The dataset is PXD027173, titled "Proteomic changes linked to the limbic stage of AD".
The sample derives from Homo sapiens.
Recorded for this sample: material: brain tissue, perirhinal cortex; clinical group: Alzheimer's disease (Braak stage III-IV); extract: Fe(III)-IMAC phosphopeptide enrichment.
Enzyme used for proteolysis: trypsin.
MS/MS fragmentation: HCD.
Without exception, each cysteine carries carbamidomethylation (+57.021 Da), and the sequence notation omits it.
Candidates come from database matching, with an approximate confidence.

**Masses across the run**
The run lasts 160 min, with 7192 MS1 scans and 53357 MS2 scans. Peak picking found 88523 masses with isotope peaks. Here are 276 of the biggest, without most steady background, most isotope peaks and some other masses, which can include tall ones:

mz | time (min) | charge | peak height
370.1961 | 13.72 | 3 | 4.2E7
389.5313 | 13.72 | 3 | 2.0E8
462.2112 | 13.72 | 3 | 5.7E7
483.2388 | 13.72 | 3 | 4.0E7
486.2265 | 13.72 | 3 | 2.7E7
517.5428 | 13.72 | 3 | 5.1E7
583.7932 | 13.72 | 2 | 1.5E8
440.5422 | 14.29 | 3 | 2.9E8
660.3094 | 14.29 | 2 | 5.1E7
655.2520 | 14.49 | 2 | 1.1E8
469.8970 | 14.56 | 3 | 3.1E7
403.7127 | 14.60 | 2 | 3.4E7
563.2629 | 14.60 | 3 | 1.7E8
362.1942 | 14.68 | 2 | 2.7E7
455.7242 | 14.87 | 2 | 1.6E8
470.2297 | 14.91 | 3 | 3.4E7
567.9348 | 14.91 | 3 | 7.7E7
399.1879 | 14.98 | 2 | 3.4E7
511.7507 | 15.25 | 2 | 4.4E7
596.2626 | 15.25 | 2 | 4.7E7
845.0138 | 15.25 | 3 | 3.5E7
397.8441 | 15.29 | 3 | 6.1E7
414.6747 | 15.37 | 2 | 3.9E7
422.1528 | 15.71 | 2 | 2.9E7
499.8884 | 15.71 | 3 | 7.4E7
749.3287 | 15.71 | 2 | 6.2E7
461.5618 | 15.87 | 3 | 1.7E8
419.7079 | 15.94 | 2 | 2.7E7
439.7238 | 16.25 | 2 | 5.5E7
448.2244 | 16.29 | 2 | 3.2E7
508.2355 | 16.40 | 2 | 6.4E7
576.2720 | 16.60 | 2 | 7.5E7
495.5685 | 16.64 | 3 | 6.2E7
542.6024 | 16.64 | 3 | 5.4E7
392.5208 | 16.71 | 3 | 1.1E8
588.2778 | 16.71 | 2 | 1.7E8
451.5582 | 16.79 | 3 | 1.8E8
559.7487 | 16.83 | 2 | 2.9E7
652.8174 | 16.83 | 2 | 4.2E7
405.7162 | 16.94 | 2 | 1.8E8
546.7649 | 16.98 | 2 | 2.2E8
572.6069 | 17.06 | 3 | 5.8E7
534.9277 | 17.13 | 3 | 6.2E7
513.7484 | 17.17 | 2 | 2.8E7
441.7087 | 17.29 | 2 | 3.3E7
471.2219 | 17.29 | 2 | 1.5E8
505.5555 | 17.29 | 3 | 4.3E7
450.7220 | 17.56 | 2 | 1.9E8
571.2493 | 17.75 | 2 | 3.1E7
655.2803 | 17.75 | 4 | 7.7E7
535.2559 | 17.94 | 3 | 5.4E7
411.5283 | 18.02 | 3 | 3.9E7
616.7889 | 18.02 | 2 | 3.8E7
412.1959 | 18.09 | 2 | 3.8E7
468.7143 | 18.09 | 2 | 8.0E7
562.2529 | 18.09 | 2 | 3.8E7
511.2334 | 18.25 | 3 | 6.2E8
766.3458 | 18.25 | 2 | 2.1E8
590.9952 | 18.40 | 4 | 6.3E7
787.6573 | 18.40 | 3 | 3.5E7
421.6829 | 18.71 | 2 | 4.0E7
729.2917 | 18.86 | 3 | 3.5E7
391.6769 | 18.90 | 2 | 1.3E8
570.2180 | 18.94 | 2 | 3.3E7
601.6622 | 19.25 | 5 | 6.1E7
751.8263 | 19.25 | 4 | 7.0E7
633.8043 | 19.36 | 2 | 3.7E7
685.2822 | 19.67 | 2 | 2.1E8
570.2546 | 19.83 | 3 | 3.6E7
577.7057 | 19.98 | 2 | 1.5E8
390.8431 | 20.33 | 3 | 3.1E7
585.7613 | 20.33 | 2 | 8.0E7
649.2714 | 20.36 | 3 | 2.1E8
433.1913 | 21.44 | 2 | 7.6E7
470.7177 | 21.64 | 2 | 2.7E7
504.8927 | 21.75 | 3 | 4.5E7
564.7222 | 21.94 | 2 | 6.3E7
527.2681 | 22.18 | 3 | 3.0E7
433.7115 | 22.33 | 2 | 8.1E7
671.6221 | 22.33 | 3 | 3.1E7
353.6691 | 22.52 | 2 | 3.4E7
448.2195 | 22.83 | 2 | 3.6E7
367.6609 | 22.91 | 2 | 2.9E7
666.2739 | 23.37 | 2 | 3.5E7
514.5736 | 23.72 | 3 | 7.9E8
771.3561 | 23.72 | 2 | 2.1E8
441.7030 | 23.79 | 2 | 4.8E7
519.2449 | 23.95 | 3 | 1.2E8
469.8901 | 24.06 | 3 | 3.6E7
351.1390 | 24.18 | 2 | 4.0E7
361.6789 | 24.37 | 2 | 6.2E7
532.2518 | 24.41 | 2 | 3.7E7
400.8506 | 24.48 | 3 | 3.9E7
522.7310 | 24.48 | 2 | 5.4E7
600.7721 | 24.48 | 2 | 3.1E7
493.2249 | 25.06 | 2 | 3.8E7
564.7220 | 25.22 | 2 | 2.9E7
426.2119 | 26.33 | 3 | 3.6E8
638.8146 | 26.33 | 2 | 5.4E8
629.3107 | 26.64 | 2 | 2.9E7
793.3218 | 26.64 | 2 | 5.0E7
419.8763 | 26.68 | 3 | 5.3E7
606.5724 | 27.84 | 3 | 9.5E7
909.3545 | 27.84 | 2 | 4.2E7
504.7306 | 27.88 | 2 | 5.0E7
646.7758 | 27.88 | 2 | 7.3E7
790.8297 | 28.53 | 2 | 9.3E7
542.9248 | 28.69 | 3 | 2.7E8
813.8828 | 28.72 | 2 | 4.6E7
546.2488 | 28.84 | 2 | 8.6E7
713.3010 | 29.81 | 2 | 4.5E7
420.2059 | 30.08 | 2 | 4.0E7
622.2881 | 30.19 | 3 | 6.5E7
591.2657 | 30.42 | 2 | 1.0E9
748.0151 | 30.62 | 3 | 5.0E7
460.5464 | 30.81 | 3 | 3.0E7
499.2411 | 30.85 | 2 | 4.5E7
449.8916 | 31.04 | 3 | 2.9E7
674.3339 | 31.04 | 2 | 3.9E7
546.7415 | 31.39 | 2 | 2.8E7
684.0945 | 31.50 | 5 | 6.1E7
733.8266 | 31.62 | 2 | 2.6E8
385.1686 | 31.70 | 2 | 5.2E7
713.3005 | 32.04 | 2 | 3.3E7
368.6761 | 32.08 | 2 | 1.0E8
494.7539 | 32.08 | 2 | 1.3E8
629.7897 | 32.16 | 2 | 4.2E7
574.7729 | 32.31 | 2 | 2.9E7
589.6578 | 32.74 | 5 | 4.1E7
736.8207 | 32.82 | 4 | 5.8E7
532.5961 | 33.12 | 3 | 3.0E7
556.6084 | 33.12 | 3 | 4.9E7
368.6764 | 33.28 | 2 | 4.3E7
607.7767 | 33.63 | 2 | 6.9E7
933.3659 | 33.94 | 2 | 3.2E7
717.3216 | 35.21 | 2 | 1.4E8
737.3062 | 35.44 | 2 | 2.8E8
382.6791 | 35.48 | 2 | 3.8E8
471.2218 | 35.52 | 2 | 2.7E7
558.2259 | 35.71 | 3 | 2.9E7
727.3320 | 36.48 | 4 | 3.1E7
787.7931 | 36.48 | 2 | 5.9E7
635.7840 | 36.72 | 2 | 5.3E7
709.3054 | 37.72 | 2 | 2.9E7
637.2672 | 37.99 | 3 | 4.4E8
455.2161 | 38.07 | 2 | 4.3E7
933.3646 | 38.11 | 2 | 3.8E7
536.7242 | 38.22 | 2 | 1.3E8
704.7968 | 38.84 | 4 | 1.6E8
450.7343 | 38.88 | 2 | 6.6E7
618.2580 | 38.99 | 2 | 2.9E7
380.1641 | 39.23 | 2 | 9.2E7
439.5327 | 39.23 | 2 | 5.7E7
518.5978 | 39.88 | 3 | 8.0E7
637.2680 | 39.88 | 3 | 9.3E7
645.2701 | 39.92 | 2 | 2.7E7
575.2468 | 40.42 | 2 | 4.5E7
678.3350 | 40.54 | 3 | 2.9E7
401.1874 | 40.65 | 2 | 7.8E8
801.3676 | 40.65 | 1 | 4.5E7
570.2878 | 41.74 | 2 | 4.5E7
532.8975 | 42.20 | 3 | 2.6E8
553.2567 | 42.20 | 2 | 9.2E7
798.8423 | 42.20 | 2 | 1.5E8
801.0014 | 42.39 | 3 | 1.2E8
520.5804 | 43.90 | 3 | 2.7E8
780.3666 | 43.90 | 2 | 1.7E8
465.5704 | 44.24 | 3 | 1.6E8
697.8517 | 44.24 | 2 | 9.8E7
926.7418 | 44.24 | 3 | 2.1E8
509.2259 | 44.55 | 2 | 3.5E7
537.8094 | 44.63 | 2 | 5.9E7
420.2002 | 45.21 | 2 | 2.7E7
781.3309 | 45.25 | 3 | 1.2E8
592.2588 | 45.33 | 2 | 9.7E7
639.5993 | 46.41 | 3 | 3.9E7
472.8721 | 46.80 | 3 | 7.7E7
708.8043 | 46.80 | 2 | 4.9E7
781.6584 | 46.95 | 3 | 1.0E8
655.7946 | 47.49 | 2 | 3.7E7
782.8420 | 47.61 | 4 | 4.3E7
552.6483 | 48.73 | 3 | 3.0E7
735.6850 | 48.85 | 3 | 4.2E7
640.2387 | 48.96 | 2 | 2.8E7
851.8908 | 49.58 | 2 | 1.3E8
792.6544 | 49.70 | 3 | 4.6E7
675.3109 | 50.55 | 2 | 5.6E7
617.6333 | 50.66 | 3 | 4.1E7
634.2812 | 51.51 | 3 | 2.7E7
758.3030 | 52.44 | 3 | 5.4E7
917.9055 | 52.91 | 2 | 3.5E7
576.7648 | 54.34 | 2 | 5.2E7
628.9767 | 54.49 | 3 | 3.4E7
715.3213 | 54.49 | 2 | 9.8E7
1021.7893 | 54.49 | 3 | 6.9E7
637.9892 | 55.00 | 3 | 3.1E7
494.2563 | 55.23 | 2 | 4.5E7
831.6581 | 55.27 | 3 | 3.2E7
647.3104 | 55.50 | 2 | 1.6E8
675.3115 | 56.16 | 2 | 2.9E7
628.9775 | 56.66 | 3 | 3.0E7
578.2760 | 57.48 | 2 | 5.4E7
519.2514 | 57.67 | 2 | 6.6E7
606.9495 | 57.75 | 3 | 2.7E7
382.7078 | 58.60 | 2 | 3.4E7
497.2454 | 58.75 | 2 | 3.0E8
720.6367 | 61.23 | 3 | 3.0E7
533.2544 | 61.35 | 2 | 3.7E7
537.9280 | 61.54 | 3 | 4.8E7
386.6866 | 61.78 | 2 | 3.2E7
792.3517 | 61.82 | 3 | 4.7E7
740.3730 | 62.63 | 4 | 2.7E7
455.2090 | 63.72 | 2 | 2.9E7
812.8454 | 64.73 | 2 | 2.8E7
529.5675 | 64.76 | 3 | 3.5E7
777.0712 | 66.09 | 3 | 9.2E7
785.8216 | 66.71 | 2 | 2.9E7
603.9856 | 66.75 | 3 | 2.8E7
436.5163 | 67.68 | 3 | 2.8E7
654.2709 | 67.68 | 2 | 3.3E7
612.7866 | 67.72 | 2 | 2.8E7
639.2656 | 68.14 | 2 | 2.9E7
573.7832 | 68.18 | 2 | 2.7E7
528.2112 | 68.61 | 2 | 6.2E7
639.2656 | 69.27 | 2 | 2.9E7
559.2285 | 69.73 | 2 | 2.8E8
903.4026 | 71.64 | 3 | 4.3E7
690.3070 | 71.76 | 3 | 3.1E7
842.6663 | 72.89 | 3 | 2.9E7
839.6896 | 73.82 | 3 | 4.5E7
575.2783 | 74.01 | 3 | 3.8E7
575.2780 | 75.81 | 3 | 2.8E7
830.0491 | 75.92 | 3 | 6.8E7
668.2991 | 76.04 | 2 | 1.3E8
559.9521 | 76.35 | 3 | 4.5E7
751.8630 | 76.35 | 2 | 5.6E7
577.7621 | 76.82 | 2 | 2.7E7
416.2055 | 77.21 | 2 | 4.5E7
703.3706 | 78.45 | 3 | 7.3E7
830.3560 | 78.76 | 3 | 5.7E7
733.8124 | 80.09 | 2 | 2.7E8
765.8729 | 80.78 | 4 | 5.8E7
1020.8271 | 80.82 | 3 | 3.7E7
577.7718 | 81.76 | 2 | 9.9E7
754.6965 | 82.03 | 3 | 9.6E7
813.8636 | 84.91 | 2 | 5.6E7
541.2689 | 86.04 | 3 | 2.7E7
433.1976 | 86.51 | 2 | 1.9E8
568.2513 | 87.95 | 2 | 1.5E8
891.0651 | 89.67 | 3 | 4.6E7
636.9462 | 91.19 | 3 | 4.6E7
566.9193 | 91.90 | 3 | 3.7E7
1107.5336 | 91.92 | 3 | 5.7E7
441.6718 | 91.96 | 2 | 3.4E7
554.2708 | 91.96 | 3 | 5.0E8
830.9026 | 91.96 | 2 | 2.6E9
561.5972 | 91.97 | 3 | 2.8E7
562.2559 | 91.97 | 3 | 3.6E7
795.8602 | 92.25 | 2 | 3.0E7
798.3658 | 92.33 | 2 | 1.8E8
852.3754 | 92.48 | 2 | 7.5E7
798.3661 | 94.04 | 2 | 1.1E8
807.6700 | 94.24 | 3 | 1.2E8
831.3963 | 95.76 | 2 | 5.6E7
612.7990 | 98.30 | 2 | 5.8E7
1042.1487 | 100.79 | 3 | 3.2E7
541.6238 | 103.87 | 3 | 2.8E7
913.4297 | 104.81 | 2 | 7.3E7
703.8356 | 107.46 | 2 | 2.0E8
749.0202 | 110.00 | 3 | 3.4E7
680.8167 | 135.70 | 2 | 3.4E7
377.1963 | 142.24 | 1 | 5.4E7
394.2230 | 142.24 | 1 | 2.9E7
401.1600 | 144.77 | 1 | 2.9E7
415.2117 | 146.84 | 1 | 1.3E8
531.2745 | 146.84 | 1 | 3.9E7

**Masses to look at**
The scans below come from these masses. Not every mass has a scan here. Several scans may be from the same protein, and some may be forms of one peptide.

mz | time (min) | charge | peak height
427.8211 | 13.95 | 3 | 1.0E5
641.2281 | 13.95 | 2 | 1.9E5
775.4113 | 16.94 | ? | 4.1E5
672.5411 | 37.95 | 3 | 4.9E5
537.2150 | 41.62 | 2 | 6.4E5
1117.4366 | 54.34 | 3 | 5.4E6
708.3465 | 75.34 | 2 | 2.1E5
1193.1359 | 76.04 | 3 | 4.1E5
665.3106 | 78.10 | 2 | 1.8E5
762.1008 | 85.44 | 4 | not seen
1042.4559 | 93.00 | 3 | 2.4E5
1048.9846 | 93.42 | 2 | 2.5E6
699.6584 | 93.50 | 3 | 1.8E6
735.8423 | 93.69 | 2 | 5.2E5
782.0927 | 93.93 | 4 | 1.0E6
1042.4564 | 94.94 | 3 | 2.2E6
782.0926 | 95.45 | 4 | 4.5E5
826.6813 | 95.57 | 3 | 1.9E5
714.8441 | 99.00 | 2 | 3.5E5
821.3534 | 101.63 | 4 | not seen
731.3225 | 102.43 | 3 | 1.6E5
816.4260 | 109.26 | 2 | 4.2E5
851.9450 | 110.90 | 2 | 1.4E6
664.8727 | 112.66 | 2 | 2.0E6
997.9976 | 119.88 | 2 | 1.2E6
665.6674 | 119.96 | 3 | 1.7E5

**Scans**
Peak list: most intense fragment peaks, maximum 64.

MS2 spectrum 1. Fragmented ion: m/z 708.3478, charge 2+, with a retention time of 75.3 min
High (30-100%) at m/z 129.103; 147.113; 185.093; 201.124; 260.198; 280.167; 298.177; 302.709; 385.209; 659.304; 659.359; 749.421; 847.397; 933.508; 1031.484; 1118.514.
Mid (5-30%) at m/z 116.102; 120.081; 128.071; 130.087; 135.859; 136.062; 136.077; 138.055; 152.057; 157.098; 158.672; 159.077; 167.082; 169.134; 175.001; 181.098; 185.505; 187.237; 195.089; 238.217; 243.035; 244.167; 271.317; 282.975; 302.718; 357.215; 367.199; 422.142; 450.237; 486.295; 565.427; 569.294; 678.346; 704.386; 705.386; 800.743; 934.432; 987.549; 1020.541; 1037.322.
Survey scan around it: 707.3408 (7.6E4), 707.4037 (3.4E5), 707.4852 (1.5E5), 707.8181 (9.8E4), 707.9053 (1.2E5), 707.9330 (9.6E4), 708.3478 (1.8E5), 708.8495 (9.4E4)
Ion assignments: 129.10 y1-18; 130.09 y1-17; 147.11 y1; 157.10 a2; 167.08 b2-18; 185.09 b2; 201.12 internal SL; 280.17 b3-18; 298.18 b3; 357.22 a4; 367.20 b4-18; 385.21 b4; 486.30 y4; 569.29 b6; 659.36 prec-98(2+); 749.42 y7-98; 847.40 y7; 933.51 y9-98; 934.43 y8; 1020.54 y10-98; 1031.48 y9; 1118.51 y10
What it could be: {"PSLSPSPPS[+79.9663]PLEK": "confident"}
Protein: Microtubule-associated protein 1B (MAP1B, P46821)

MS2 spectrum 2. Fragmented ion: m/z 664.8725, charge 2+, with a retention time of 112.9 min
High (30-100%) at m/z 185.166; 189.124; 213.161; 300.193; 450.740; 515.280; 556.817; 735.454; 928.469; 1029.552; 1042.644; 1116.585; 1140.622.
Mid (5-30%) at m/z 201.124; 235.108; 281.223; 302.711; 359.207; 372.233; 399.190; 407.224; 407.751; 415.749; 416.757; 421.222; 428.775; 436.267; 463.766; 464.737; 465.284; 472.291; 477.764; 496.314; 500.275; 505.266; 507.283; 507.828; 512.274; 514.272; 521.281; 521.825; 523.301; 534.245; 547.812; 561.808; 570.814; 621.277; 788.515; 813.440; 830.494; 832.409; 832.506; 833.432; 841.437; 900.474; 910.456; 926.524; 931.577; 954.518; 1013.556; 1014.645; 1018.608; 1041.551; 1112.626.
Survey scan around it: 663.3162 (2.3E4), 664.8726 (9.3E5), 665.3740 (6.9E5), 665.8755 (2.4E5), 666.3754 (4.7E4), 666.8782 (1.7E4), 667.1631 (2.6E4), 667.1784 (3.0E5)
Ion assignments: 185.17 a2; 189.12 y2; 201.12 internal LS; 213.16 b2; 300.19 b3; 416.76 b8-98(2+); 465.28 b9-98(2+); 496.31 y5; 505.27 b9-18(2+); 514.27 b9(2+); 515.28 y9(2+); 521.83 b10-98(2+); 534.25 internal PLRS[+79.9663]; 561.81 b10-18(2+); 570.81 b10(2+); 735.45 b7-98; 832.51 b8-98; 833.43 b7; 931.58 y9-98; 1018.61 y10-98; 1029.55 y9; 1042.64 b10-98; 1112.63 a10; 1116.59 y10; 1140.62 b10
What it could be: {"VLSPLRS[+79.9663]PPLIG": "confident"}
Protein: Microtubule-associated protein 1B (MAP1B, P46821)

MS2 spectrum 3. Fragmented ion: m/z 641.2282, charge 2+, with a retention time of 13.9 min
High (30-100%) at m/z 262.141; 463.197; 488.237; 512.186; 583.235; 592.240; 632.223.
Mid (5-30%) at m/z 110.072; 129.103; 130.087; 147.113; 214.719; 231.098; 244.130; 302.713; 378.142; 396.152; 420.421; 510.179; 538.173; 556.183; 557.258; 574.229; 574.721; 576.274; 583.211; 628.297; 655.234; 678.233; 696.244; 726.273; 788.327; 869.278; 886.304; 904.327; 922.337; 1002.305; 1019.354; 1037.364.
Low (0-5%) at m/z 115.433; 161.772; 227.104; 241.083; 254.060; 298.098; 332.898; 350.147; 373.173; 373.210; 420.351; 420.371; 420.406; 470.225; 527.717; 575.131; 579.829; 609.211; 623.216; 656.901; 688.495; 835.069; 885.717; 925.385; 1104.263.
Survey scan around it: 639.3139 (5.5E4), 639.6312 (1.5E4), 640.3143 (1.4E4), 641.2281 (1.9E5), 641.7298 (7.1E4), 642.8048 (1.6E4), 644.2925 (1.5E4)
Ion assignments: 110.07 H immonium; 129.10 y1-18; 130.09 y1-17; 147.11 y1; 227.10 internal PE; 231.10 a2; 241.08 b2-18; 244.13 y2-18; 262.14 y2; 298.10 internal HC; 373.17 y3-18; 378.14 b3-18; 396.15 b3; 463.20 y8-98(2+); 470.23 y4-18; 488.24 y4; 512.19 y8(2+); 527.72 y9-98(2+); 538.17 b4-18; 556.18 b4; 557.26 y5-98; 592.24 prec-98(2+); 609.21 b5-18; 628.30 y6-98; 632.22 prec-18(2+); 655.23 y5; 696.24 b6-98; 726.27 y6; 788.33 y7-98; 869.28 y7-17; 886.30 y7; 922.34 b8-98; 925.39 y8-98; 1002.31 b8-18; 1037.36 b9-98
What it could be: {"EEHCAS[+79.9663]PEDK": "confident"}
Protein: Microtubule-associated protein 1B (MAP1B, P46821)

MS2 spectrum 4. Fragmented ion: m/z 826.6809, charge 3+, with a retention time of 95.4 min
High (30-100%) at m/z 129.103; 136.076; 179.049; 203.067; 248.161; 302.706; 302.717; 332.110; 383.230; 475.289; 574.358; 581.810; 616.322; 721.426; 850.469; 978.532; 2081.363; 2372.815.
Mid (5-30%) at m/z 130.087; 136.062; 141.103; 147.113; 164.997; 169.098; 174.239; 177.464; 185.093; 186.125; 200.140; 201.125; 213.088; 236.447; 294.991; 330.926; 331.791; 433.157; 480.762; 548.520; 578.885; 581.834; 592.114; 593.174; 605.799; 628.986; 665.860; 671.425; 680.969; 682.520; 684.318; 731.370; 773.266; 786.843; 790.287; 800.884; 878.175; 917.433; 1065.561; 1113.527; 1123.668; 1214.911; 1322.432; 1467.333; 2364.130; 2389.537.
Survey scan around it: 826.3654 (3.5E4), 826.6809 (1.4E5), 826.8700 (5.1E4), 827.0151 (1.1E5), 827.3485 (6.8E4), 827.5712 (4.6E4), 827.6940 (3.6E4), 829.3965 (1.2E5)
Ion assignments: 129.10 y1-18; 130.09 y1-17; 147.11 y1; 185.09 internal PS; 203.07 b2; 248.16 y2; 332.11 b3; 433.16 b4; 475.29 y4; 480.76 y8-18(2+); 574.36 y5; 581.81 y10(2+); 616.32 y11-98(2+); 721.43 y6; 731.37 y13-98(2+); 773.27 b7-17; 790.29 b7; 850.47 y7; 917.43 y16-98(2+); 978.53 y8; 1065.56 y9
What it could be: {"SDETNNEETES[+79.9663]PSQEFVNITK": "fairly confident"}
Protein: Microtubule-associated protein 1B (MAP1B, P46821)

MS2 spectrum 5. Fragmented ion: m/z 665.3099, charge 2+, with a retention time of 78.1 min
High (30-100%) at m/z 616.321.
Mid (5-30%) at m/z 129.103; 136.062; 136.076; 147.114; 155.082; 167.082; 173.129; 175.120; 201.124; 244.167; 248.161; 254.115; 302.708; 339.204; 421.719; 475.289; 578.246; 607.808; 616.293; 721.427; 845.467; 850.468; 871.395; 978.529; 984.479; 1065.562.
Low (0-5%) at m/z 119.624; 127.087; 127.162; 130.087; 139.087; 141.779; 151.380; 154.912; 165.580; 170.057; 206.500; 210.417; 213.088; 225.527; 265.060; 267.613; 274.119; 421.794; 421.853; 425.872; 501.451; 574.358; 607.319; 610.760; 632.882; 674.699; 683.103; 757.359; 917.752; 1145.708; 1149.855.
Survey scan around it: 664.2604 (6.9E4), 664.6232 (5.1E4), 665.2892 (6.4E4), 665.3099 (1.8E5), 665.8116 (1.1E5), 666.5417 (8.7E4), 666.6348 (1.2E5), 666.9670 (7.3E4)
Against scan 4, this peptide measures about 1148.42 Da lighter. The peaks in common include that scan's y1, y2, y4, y5, y6, y7, y8 and y9.
Ion assignments: 129.10 y1-18; 130.09 y1-17; 147.11 y1; 167.08 b2-98; 248.16 y2; 254.12 b3-98; 265.06 b2; 475.29 y4; 574.36 y5; 616.32 prec-98(2+); 721.43 y6; 757.36 b7-98; 850.47 y7; 871.40 b8-98; 978.53 y8; 984.48 b9-98; 1065.56 y9
What it could be: {"S[+79.9663]PSQEFVNITK": "confident"}
Protein: Microtubule-associated protein 1B (MAP1B, P46821)

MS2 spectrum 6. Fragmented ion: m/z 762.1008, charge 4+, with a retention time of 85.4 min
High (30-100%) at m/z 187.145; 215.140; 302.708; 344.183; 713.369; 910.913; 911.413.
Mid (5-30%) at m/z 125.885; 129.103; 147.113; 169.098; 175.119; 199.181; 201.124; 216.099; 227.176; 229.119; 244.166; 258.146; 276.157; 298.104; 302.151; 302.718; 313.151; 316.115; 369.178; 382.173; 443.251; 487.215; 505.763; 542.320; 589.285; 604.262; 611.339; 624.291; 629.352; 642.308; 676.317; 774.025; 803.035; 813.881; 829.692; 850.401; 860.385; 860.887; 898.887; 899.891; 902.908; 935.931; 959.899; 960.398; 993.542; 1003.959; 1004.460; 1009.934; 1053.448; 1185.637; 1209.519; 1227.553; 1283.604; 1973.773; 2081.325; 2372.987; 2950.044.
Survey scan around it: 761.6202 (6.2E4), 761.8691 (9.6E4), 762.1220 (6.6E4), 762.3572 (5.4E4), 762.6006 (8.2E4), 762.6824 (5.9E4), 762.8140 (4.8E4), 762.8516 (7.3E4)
Ion assignments: 129.10 y1-18; 147.11 y1; 187.15 a2; 215.14 b2; 216.10 internal GSA; 258.15 y2-18; 276.16 y2; 313.15 internal PSQ; 344.18 b3; 443.25 b4; 542.32 b5; 589.29 y5; 611.34 b6-18; 629.35 b6; 676.32 y6; 860.39 y16-98(2+); 860.89 y16-98(2+) M+1; 910.91 y17-98(2+); 911.41 y17-98(2+) M+1; 959.90 y17(2+); 960.40 y17(2+) M+1; 1003.96 y19-98(2+); 1004.46 y19-98(2+) M+1; 1227.55 y10
What it could be: {"TLEVVSPSQSVTGSAGHT[+79.9663]PYYQSPTDEK": "tentative", "TLEVVSPSQSVTGS[+79.9663]AGHTPYYQSPTDEK": "tentative"}
The doubt is over which residue is modified.
Protein: Microtubule-associated protein 1B (MAP1B, P46821)

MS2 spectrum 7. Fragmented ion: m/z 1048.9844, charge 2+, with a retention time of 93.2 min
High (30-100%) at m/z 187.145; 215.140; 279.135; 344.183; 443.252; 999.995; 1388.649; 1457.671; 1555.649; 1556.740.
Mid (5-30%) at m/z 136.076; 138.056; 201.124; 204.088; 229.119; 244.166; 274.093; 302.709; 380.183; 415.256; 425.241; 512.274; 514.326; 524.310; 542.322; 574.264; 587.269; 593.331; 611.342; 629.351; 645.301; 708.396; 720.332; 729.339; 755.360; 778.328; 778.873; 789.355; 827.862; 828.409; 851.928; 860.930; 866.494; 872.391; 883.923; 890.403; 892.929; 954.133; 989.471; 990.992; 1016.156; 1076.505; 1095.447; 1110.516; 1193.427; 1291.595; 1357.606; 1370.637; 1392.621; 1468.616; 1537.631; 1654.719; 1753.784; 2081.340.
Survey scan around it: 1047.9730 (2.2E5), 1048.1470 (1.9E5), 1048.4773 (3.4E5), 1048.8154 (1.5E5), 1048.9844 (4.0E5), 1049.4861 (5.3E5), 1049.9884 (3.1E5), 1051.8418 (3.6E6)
Ion assignments: 136.08 Y immonium; 187.15 a2; 201.12 internal VT; 215.14 b2; 229.12 internal EV; 279.14 y2; 344.18 b3; 380.18 y3; 415.26 a4; 425.24 b4-18; 443.25 b4; 514.33 a5; 524.31 b5-18; 542.32 b5; 574.26 y5; 611.34 b6-98; 645.30 y6; 708.40 b7-98; 729.34 y15-98(2+); 778.33 y15(2+); 778.87 y16-98(2+); 789.36 y8; 827.86 y16(2+); 828.41 y17-98(2+); 860.93 b18-98(2+); 872.39 y9-18; 890.40 y9; 892.93 y18-98(2+); 989.47 y10; 1000.00 prec-98(2+); 1076.51 y11; 1291.60 y13; 1370.64 y14-18; 1388.65 y14; 1457.67 y15-98; 1537.63 y15-18; 1555.65 y15; 1556.74 y16-98; 1654.72 y16; 1753.78 y17
What it could be: {"TLEVVS[+79.9663]PSQSVTGSAGHTPY": "leaning", "TLEVVSPS[+79.9663]QSVTGSAGHTPY": "doubtful"}
The doubt is over which residue is modified.
Protein: Microtubule-associated protein 1B (MAP1B, P46821)

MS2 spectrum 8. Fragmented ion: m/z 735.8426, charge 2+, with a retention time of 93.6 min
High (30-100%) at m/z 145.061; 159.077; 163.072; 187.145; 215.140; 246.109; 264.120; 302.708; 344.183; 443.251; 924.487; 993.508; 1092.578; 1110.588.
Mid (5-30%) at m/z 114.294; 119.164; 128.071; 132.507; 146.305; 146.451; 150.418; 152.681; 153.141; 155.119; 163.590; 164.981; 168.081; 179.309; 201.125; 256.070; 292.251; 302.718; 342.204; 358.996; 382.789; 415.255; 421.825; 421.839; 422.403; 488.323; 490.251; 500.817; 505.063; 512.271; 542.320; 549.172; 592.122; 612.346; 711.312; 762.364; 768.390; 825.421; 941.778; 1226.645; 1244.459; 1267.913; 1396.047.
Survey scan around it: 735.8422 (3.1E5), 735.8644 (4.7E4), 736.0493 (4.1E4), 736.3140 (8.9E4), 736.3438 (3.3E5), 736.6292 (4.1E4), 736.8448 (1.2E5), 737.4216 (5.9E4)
Ion assignments: 145.06 y2-18; 159.08 internal TG; 163.07 y2; 187.15 a2; 201.13 internal VT; 215.14 b2; 246.11 y3-18; 264.12 y3; 342.20 internal LEV; 344.18 b3; 415.26 a4; 443.25 b4; 542.32 b5; 762.36 y8
What it could be: {"TLEVVS[+79.9663]PSQSVTGS": "fairly confident"}
Protein: Microtubule-associated protein 1B (MAP1B, P46821)

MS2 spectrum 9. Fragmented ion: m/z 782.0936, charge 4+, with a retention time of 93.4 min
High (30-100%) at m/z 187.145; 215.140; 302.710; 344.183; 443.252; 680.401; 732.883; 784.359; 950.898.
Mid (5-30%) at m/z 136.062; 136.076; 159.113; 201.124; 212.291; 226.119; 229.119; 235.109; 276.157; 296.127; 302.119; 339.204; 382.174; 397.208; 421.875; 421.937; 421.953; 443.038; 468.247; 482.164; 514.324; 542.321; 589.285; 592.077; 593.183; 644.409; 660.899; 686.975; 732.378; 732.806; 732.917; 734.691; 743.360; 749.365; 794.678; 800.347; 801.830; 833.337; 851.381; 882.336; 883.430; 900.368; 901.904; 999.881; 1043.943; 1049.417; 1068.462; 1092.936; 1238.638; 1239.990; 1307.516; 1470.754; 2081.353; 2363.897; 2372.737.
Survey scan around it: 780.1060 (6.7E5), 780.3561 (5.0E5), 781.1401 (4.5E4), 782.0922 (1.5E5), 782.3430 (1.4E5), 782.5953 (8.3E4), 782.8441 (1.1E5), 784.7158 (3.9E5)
Ion assignments: 136.08 Y immonium; 187.15 a2; 215.14 b2; 276.16 y2; 344.18 b3; 443.25 b4; 514.32 a5; 542.32 b5; 589.29 y5; 801.83 y13(2+); 900.37 y16-98(2+); 950.90 y17-98(2+); 999.88 y17(2+); 1043.94 y19-98(2+); 1049.42 y18(2+); 1092.94 y19(2+); 1239.99 y22-18(2+); 1307.52 y10
What it could be: {"TLEVVSPSQSVTGS[+79.9663]AGHTPYYQS[+79.9663]PTDEK": "tentative", "TLEVVSPSQSVTGS[+79.9663]AGHTPYY[+79.9663]QSPTDEK": "doubtful", "TLEVVSPSQSVTGSAGHT[+79.9663]PYYQS[+79.9663]PTDEK": "doubtful", "TLEVVSPSQSVTGS[+79.9663]AGHTPY[+79.9663]YQSPTDEK": "doubtful"}
The doubt is over which residue is modified.
Protein: Microtubule-associated protein 1B (MAP1B, P46821), if the peptide is right

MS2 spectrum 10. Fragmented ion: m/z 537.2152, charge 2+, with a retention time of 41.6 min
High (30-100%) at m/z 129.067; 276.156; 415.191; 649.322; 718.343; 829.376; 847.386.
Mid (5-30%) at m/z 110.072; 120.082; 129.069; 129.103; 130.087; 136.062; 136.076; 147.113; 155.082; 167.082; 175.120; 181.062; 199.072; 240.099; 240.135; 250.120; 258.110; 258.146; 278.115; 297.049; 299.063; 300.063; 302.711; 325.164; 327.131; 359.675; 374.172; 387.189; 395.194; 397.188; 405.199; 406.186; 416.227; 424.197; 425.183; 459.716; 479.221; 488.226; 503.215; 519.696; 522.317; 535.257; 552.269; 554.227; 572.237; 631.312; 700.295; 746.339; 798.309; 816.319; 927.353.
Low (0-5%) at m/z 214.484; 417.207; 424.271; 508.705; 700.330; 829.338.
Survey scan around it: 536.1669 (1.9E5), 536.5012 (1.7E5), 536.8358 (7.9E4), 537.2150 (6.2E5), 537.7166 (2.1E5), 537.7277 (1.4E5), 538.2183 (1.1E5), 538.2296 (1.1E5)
Ion assignments: 120.08 F immonium; 129.07 b2; 129.10 y1-18; 130.09 y1-17; 147.11 y1; 240.10 b3-18; 258.11 b3; 258.15 y2-18; 276.16 y2; 297.05 internal ES[+79.9663]; 325.16 y5(2+); 327.13 b4-98; 359.68 y6-98(2+); 374.17 internal PFE; 387.19 y3-18; 405.20 y3; 424.20 y7-98(2+); 459.72 y8-98(2+); 488.23 prec-98(2+); 503.22 internal PFEE; 508.71 y8(2+); 552.27 y4; 631.31 y5-18; 649.32 y5; 700.30 b7-98; 718.34 y6-98; 798.31 y6-18; 816.32 y6; 829.34 b8-98; 847.39 y7-98; 927.35 y7-18
What it could be: {"GAES[+79.9663]PFEEK": "confident"}
Protein: Microtubule-associated protein 1B (MAP1B, P46821)

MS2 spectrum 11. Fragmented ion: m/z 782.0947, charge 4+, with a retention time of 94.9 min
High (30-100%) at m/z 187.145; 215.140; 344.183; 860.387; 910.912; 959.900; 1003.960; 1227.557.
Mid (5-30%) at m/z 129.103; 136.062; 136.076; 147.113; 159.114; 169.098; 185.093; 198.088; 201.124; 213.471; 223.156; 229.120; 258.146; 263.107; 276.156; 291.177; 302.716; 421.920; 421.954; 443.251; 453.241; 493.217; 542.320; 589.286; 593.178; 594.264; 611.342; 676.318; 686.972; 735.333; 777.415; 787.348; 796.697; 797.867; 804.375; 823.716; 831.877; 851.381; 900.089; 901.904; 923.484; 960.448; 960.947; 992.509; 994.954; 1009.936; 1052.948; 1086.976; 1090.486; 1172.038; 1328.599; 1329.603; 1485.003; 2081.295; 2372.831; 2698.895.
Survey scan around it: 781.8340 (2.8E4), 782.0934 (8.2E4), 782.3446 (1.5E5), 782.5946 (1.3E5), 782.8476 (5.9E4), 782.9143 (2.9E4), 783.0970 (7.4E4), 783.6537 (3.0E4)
Compared with scan 8, this peptide measures about 1654.68 Da heavier. The peaks in common include scan 8's b2, b3, b4 and b5.
Ion assignments: 129.10 y1-18; 136.08 Y immonium; 147.11 y1; 185.09 internal PS; 187.15 a2; 201.12 internal VT; 215.14 b2; 229.12 internal EV; 258.15 y2-18; 276.16 y2; 344.18 b3; 443.25 b4; 542.32 b5; 589.29 y5; 611.34 b6-98; 676.32 y6; 787.35 y7-17; 804.38 y7; 831.88 y15-98(2+); 860.39 y16-98(2+); 910.91 y17-98(2+); 923.48 b9-98; 959.90 y17(2+); 960.45 y18-98(2+); 960.95 y18-98(2+) M+1; 1003.96 y19-98(2+); 1052.95 y19(2+); 1090.49 b10-18; 1227.56 y10; 1328.60 y11; 1329.60 y11 M+1
What it could be: {"TLEVVS[+79.9663]PSQSVTGS[+79.9663]AGHTPYYQSPTDEK": "leaning", "TLEVVSPS[+79.9663]QSVTGS[+79.9663]AGHTPYYQSPTDEK": "doubtful", "TLEVVS[+79.9663]PSQSVTGSAGHT[+79.9663]PYYQSPTDEK": "doubtful"}
The doubt is over which residue is modified.
Protein: Microtubule-associated protein 1B (MAP1B, P46821)

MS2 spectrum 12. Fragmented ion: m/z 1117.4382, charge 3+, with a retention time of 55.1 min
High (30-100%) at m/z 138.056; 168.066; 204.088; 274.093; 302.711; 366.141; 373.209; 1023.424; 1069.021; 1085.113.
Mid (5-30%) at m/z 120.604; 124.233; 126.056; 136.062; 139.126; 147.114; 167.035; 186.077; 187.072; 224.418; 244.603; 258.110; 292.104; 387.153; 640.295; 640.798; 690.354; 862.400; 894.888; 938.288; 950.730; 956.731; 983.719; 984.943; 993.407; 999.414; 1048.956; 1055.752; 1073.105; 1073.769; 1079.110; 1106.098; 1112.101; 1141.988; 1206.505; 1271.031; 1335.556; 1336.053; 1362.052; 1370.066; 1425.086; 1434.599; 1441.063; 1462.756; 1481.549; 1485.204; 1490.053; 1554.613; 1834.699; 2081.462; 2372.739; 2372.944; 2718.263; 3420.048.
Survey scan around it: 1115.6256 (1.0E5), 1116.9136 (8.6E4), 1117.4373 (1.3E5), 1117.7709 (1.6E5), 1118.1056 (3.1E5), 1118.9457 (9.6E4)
Ion assignments: 147.11 y1; 187.07 b2; 258.11 b3; 373.21 y3; 387.15 b4; 640.30 y10(2+)
What it could be: {"GEAEQS[+79.9663]EEEADEEDKAEDAREEEYEPEK": "tentative"}
Protein: Microtubule-associated protein 1B (MAP1B, P46821), if the peptide is right

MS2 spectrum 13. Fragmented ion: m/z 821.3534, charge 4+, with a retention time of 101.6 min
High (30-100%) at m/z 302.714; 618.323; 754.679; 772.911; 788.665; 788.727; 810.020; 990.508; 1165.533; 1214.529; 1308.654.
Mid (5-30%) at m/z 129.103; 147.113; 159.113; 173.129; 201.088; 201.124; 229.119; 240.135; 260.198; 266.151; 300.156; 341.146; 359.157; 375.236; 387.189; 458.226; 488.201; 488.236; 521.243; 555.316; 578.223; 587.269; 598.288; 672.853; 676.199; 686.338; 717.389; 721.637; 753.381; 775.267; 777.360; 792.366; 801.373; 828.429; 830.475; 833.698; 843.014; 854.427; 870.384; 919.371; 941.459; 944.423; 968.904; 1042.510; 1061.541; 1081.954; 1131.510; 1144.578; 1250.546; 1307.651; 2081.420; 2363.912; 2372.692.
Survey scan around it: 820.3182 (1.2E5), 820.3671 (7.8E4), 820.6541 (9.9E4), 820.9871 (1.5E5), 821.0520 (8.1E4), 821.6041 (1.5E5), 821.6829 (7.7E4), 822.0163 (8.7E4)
Ion assignments: 129.10 y1-18; 147.11 y1; 159.11 a2; 240.14 b3-18; 387.19 b4; 458.23 b5; 488.24 y4; 587.27 b6; 686.34 b7; 721.64 y18(3+); 854.43 b9; 870.38 y15-98(2+); 919.37 y15(2+); 968.90 y16(2+); 1081.95 y18(2+); 1214.53 y21-98(2+)
What it could be: {"VSAEAEVAPVS[+79.9663]PEVTQEVVEEHCAS[+79.9663]PEDK": "leaning", "VSAEAEVAPVS[+79.9663]PEVT[+79.9663]QEVVEEHCASPEDK": "doubtful"}
The doubt is over which residue is modified.
Protein: Microtubule-associated protein 1B (MAP1B, P46821)

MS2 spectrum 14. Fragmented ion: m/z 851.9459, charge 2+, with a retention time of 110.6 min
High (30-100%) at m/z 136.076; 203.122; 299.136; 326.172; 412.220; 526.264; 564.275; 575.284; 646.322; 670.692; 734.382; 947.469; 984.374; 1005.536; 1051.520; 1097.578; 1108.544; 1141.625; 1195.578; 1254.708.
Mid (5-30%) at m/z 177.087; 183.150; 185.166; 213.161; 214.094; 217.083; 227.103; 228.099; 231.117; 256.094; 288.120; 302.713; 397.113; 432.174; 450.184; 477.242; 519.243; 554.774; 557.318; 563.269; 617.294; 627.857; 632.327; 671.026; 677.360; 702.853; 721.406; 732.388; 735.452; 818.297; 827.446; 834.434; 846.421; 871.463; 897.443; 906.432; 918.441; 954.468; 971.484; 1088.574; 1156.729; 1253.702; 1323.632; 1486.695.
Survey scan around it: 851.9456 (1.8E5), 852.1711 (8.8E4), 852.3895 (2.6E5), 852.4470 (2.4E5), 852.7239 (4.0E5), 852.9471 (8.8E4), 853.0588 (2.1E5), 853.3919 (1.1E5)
Ion assignments: 177.09 y2; 185.17 a2; 213.16 b2; 288.12 y3-18; 432.17 y5-18; 450.18 y5; 563.27 y6; 735.45 b7-98; 1253.70 b11
What it could be: {"VLS[+79.9663]PLRSPPLIGSESA": "tentative", "VLSPLRS[+79.9663]PPLIGSESA": "tentative"}
The doubt is over which residue is modified.
Protein: Microtubule-associated protein 1B (MAP1B, P46821), if the peptide is right

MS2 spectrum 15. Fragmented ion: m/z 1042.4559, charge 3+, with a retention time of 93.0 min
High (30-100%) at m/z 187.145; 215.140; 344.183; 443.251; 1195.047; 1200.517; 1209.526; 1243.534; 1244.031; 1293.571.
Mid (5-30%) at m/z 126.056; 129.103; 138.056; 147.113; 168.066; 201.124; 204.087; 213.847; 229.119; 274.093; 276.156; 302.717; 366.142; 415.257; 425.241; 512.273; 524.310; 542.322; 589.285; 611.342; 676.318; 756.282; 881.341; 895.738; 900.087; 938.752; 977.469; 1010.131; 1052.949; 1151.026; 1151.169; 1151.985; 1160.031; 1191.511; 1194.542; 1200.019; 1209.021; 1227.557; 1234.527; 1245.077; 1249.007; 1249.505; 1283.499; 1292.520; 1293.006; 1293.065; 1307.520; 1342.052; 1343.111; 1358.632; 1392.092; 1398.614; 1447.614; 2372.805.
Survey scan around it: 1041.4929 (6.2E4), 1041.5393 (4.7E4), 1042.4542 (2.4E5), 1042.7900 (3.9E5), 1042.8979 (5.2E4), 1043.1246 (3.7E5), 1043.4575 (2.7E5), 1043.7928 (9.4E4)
Ion assignments: 129.10 y1-18; 147.11 y1; 187.15 a2; 201.12 internal VT; 215.14 b2; 229.12 internal EV; 276.16 y2; 344.18 b3; 366.14 internal VVS[+79.9663]; 415.26 a4; 425.24 b4-18; 443.25 b4; 524.31 b5-18; 542.32 b5; 589.29 y5; 611.34 b6-98; 756.28 y6; 1052.95 y19(2+); 1151.99 y21-17(2+); 1160.03 y22-98(2+); 1200.02 y22-18(2+); 1200.52 y22-17(2+); 1209.02 y22(2+); 1209.53 y22(2+) M+1; 1243.53 y23-98(2+); 1244.03 y23-98(2+) M+1; 1292.52 y23(2+); 1293.07 y24-98(2+); 1293.57 y24-98(2+) M+1; 1307.52 y10; 1342.05 y24(2+)
What it could be: {"TLEVVS[+79.9663]PSQSVTGSAGHTPYYQS[+79.9663]PTDEK": "doubtful", "TLEVVSPS[+79.9663]QSVTGSAGHTPYYQS[+79.9663]PTDEK": "doubtful", "TLEVVSPSQSVTGSAGHT[+79.9663]PYYQS[+79.9663]PTDEK": "doubtful", "TLEVVSPSQSVTGS[+79.9663]AGHTPYYQS[+79.9663]PTDEK": "doubtful"}
The doubt is over which residue is modified.
Protein: Microtubule-associated protein 1B (MAP1B, P46821), if the peptide is right

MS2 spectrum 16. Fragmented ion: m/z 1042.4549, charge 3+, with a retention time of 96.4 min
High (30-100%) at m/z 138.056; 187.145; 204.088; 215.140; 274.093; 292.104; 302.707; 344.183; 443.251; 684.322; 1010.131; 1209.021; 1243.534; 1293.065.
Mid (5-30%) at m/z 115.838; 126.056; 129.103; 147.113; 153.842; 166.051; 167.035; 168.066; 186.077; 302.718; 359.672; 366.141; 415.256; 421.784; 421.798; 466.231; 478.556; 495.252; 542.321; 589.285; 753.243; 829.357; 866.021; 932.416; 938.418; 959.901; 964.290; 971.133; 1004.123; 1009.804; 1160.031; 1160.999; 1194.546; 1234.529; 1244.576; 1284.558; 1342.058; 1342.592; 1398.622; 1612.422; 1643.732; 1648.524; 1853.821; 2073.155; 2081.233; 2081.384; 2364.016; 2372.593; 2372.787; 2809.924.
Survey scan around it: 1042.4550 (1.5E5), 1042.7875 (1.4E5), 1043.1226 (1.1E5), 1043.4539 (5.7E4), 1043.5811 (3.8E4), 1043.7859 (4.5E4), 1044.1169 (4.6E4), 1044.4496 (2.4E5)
Relative to scan 8, the neutral mass is about 1654.67 Da heavier. Recurring here: scan 8's b2, b3, b4 and b5.
Ion assignments: 129.10 y1-18; 147.11 y1; 187.15 a2; 215.14 b2; 344.18 b3; 366.14 internal VVS[+79.9663]; 415.26 a4; 443.25 b4; 542.32 b5; 589.29 y5; 959.90 y17(2+); 1009.80 prec-98(3+); 1160.03 y22-98(2+); 1209.02 y22(2+); 1243.53 y23-98(2+); 1293.07 y24-98(2+); 1342.06 y24(2+); 1342.59 y25-98(2+)
What it could be: {"TLEVVS[+79.9663]PSQSVTGSAGHTPYYQS[+79.9663]PTDEK": "leaning", "TLEVVS[+79.9663]PSQSVTGSAGHT[+79.9663]PYYQSPTDEK": "doubtful"}
The doubt is over which residue is modified.
Protein: Microtubule-associated protein 1B (MAP1B, P46821), if the peptide is right

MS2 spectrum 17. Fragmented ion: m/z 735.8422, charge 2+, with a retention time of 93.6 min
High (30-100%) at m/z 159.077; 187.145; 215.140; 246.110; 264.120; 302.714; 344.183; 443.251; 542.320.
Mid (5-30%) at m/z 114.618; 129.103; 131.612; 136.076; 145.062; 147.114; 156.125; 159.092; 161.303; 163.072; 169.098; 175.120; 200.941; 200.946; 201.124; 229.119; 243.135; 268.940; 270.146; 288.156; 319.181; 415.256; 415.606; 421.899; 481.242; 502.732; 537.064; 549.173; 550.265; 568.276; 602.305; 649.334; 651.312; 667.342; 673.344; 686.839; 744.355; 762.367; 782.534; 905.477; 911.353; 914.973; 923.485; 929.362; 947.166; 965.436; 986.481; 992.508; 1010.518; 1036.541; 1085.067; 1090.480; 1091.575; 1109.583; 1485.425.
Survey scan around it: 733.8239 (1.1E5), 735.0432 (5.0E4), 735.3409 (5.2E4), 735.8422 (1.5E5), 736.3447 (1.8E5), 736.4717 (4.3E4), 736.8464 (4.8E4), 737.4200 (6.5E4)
Same precursor as scan 8 and at about the same time. Recurring here: scan 8's b2, b3, b4, b5, y2, y3 and y8.
Ion assignments: 145.06 y2-18; 159.08 internal TG; 163.07 y2; 187.15 a2; 201.12 internal VT; 215.14 b2; 229.12 internal EV; 243.14 internal LE; 246.11 y3-18; 264.12 y3; 270.15 internal SVT-18; 288.16 internal SVT; 344.18 b3; 415.26 a4; 443.25 b4; 542.32 b5; 744.36 y8-18; 762.37 y8; 911.35 y9-18; 923.49 b9-98; 929.36 y9; 1010.52 b10-98; 1090.48 b10-18; 1109.58 b11-98
What it could be: {"TLEVVS[+79.9663]PSQSVTGS": "leaning", "TLEVVSPS[+79.9663]QSVTGS": "doubtful"}
The doubt is over which residue is modified.
Protein: Microtubule-associated protein 1B (MAP1B, P46821)

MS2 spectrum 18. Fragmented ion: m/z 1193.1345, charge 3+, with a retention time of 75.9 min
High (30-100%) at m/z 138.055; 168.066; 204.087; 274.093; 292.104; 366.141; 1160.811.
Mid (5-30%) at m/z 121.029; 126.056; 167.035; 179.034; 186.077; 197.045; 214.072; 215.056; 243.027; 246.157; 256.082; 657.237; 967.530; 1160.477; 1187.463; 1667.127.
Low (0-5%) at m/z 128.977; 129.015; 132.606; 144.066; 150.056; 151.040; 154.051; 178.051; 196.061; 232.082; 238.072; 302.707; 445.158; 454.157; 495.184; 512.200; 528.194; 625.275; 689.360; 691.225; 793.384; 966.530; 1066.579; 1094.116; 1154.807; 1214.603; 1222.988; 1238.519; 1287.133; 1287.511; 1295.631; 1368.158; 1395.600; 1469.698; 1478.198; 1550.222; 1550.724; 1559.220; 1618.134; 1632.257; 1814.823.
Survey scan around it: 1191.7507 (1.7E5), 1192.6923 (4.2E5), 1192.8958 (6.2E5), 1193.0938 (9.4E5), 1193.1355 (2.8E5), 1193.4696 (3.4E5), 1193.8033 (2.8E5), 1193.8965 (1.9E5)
Ion assignments: 246.16 y2; 445.16 b4; 689.36 y6; 691.23 b6; 1160.48 prec-98(3+); 1187.46 prec-17(3+); 1222.99 y21(2+); 1238.52 y22-98(2+); 1287.51 y22(2+)
What it could be: {"AEEDMDEAIEKGEAEQS[+79.9663]EEEADEEDKAEDAR": "tentative"}
Protein: Microtubule-associated protein 1B (MAP1B, P46821), if the peptide is right

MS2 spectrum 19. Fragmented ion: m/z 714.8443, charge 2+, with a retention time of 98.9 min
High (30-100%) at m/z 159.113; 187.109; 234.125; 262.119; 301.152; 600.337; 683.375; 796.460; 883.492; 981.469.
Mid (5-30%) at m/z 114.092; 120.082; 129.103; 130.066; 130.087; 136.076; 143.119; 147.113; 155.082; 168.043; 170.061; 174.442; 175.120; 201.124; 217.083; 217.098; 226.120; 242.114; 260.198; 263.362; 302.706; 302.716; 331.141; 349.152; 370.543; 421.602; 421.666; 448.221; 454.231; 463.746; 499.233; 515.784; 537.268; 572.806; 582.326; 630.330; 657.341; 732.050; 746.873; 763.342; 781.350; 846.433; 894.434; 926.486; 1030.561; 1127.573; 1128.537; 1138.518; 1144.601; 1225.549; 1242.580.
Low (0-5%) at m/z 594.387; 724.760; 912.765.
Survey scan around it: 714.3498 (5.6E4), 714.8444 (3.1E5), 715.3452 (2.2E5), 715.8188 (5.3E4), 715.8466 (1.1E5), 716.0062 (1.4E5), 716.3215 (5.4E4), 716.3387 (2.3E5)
Ion assignments: 120.08 F immonium; 129.10 y1-18; 130.09 y1-17; 147.11 y1; 159.11 a2; 187.11 b2; 201.12 internal SL; 234.13 internal NF-28; 260.20 y2; 262.12 internal NF; 301.15 b3; 331.14 internal NFS-18; 349.15 internal NFS; 448.22 b4; 454.23 internal PNEI; 515.78 y9-98(2+); 572.81 y10-98(2+); 582.33 y5-18; 600.34 y5; 630.33 b6-18; 683.38 y6-98; 763.34 y6-18; 781.35 y6; 796.46 y7-98; 883.49 y8-98; 894.43 y7; 981.47 y8; 1030.56 y9-98; 1128.54 y9; 1144.60 y10-98; 1225.55 y10-17; 1242.58 y10
What it could be: {"SVNFSLT[+79.9663]PNEIK": "confident"}
Protein: Microtubule-associated protein 1B (MAP1B, P46821)

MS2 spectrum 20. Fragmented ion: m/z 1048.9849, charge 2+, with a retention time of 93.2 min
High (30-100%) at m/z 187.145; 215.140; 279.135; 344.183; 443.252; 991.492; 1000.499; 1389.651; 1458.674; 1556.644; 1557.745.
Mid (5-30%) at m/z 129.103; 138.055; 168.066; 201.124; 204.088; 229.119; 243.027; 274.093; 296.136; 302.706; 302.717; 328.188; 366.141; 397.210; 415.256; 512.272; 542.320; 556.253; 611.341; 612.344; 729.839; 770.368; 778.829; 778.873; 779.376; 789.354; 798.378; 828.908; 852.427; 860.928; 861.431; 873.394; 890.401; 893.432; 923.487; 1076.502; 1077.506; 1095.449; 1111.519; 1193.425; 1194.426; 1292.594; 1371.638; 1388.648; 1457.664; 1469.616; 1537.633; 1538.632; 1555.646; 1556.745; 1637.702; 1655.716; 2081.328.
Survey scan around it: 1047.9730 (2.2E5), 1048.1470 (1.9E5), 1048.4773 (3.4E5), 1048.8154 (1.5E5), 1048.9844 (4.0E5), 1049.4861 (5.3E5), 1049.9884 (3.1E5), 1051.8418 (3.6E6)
Relative to scan 8, this peptide measures about 626.28 Da heavier. Shared peaks include scan 8's b2, b3, b4 and b5. Moved by the same mass: scan 8's y2 to 789.35 (y8 here), y3 to 890.40 (y9 here), y8 to 1388.65 (y14 here).
Ion assignments: 187.15 a2; 201.12 internal VT; 215.14 b2; 229.12 internal EV; 279.14 y2; 296.14 internal GHT; 328.19 internal EVV; 344.18 b3; 366.14 internal VVS[+79.9663]; 415.26 a4; 443.25 b4; 542.32 b5; 556.25 y5-18; 611.34 b6-98; 778.87 y16-98(2+); 789.35 y8; 860.93 b18-98(2+); 890.40 y9; 923.49 b9-98; 1076.50 y11; 1077.51 y11 M+1; 1388.65 y14; 1457.66 y15-98; 1537.63 y15-18; 1538.63 y15-17; 1555.65 y15; 1556.75 y16-98; 1637.70 y16-17
What it could be: {"TLEVVS[+79.9663]PSQSVTGSAGHTPY": "fairly confident"}
Protein: Microtubule-associated protein 1B (MAP1B, P46821)

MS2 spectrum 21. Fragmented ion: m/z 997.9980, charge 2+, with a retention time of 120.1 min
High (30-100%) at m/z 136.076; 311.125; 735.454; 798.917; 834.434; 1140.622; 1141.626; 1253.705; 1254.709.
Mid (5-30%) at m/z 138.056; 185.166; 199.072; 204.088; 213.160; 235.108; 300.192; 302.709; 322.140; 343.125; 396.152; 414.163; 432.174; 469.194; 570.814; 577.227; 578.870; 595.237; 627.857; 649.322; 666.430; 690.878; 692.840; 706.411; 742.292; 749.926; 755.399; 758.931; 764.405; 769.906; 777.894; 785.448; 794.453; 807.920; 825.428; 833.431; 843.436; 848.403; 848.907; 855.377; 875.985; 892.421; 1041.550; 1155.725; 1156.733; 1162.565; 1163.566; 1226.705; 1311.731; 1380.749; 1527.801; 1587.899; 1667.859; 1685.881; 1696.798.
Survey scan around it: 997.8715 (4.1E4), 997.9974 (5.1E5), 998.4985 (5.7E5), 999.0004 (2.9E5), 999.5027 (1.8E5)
Compared with scan 2, this peptide measures about 666.25 Da heavier. Shared peaks include scan 2's b2, b3, b7, b10 and b10(2+). Shifted by that mass, divided by the ion's charge: that scan's y2 to 855.38 (y8 here), y5 to 1162.57 (y11 here), y9(2+) to 848.40 (y15(2+) here).
Ion assignments: 136.08 Y immonium; 185.17 a2; 213.16 b2; 235.11 internal AY; 300.19 b3; 311.13 y2; 322.14 internal SAY; 469.19 y4; 570.81 b10(2+); 666.43 b6; 735.45 b7-98; 742.29 y7; 833.43 b7; 834.43 b16-17(2+); 848.40 y15(2+); 855.38 y8; 1140.62 b10; 1141.63 b10 M+1; 1155.73 b11-98; 1156.73 b11-98 M+1; 1162.57 y11; 1253.71 b11; 1667.86 b16-17
What it could be: {"VLSPLRS[+79.9663]PPLIGSESAYE": "fairly confident"}
Protein: Microtubule-associated protein 1B (MAP1B, P46821)

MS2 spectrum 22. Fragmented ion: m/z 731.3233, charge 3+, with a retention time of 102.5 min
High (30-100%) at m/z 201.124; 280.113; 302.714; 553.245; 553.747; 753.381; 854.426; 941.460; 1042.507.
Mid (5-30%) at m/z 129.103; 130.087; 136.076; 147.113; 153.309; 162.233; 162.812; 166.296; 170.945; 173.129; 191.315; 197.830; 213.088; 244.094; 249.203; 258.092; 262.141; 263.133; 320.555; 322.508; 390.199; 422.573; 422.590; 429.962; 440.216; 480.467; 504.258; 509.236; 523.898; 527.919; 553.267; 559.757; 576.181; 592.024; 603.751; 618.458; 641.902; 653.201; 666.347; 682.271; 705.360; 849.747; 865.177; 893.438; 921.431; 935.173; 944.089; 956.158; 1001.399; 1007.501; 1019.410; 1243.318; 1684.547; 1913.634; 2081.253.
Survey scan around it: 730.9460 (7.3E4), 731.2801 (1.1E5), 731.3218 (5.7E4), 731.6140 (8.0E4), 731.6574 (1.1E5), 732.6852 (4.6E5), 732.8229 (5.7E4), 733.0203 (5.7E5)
Ion assignments: 129.10 y1-18; 130.09 y1-17; 136.08 Y immonium; 147.11 y1; 213.09 b2; 262.14 y2; 390.20 y3; 440.22 b4; 509.24 b5-98; 553.27 y4; 666.35 y5; 705.36 b7-98; 753.38 y6; 854.43 y7; 921.43 b9-98; 941.46 y8; 1001.40 b9-18; 1019.41 b9; 1042.51 y9
What it could be: {"PDQVS[+79.9663]PVSEMTSTSLYQDK": "confident"}
Protein: Microtubule-associated protein 1B (MAP1B, P46821)

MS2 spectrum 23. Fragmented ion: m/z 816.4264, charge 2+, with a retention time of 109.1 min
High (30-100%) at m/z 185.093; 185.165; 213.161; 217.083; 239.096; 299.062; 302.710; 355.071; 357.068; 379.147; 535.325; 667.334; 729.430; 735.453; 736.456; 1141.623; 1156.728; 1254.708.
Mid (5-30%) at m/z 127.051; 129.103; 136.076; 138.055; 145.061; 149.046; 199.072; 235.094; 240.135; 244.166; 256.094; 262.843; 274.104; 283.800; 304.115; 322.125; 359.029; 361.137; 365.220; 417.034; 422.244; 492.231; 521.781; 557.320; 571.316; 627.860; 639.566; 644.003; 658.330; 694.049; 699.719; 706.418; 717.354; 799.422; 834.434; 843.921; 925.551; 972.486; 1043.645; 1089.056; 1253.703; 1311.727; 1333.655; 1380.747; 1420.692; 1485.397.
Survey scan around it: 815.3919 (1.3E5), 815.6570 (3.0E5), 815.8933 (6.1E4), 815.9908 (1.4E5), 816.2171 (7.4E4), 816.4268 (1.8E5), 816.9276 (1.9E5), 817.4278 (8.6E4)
Against scan 2, this peptide measures about 303.11 Da heavier. Recurring here: scan 2's b2. Moved by the same mass: that scan's y2 to 492.23 (y5 here), y5 to 799.42 (y8 here).
Ion assignments: 185.17 a2; 213.16 b2; 217.08 y2-18; 235.09 y2; 256.09 internal GSE-18; 274.10 internal GSE; 304.12 y3-18; 322.13 y3; 361.14 y4-18; 379.15 y4; 492.23 y5; 521.78 y10(2+); 735.45 b7-98; 799.42 y8; 1253.70 b11
What it could be: {"VLS[+79.9663]PLRSPPLIGSES": "leaning", "VLSPLRS[+79.9663]PPLIGSES": "doubtful"}
The doubt is over which residue is modified.
Protein: Microtubule-associated protein 1B (MAP1B, P46821)

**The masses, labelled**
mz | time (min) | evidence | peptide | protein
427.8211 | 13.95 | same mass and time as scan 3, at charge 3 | EEHCAS[+79.9663]PEDK | MAP1B
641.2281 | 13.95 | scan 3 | EEHCAS[+79.9663]PEDK | MAP1B
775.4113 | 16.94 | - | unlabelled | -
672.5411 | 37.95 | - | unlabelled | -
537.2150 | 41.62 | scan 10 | GAES[+79.9663]PFEEK | MAP1B
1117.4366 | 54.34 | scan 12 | GEAEQS[+79.9663]EEEADEEDKAEDAREEEYEPEK (uncertain) | MAP1B, if the peptide is right
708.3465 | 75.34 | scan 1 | PSLSPSPPS[+79.9663]PLEK | MAP1B
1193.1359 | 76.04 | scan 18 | AEEDMDEAIEKGEAEQS[+79.9663]EEEADEEDKAEDAR (uncertain) | MAP1B, if the peptide is right
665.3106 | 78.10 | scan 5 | S[+79.9663]PSQEFVNITK | MAP1B
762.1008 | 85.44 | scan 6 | TLEVVSPSQSVTGSAGHT[+79.9663]PYYQSPTDEK (site uncertain) | MAP1B
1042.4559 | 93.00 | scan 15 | TLEVVS[+79.9663]PSQSVTGSAGHTPYYQS[+79.9663]PTDEK (only a guess) | MAP1B, if the peptide is right
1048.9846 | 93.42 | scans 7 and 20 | TLEVVS[+79.9663]PSQSVTGSAGHTPY | MAP1B
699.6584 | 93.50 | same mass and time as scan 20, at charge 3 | TLEVVS[+79.9663]PSQSVTGSAGHTPY | MAP1B
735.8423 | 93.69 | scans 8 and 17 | TLEVVS[+79.9663]PSQSVTGS | MAP1B
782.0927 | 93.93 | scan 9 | TLEVVSPSQSVTGS[+79.9663]AGHTPYYQS[+79.9663]PTDEK (only a guess) | MAP1B, if the peptide is right
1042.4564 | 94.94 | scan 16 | TLEVVS[+79.9663]PSQSVTGSAGHTPYYQS[+79.9663]PTDEK (uncertain) | MAP1B, if the peptide is right
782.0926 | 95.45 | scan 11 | TLEVVS[+79.9663]PSQSVTGS[+79.9663]AGHTPYYQSPTDEK (site uncertain) | MAP1B
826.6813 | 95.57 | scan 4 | SDETNNEETES[+79.9663]PSQEFVNITK | MAP1B
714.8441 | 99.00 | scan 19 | SVNFSLT[+79.9663]PNEIK | MAP1B
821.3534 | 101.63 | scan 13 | VSAEAEVAPVS[+79.9663]PEVTQEVVEEHCAS[+79.9663]PEDK (site uncertain) | MAP1B
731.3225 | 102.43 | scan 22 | PDQVS[+79.9663]PVSEMTSTSLYQDK | MAP1B
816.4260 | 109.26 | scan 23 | VLS[+79.9663]PLRSPPLIGSES (site uncertain) | MAP1B
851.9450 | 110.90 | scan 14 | VLS[+79.9663]PLRSPPLIGSESA (only a guess) | MAP1B, if the peptide is right
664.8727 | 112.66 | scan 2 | VLSPLRS[+79.9663]PPLIG | MAP1B
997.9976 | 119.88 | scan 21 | VLSPLRS[+79.9663]PPLIGSESAYE | MAP1B
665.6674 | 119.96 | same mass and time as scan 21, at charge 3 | VLSPLRS[+79.9663]PPLIGSESAYE | MAP1B

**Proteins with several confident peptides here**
- Scans 1, 2, 3, 4, 5, 6, 7, 8, 10, 11, 13, 17, 19, 20, 21, 22 and 23: 14 peptides of Microtubule-associated protein 1B (MAP1B, P46821). These scans cover residues 1144-1164, 1257-1269, 1276-1344, 1394-1411, 1424-1432 and 1439-1457 of its 2468 residues. Scans 9, 12, 14, 15, 16 and 18 may belong here too.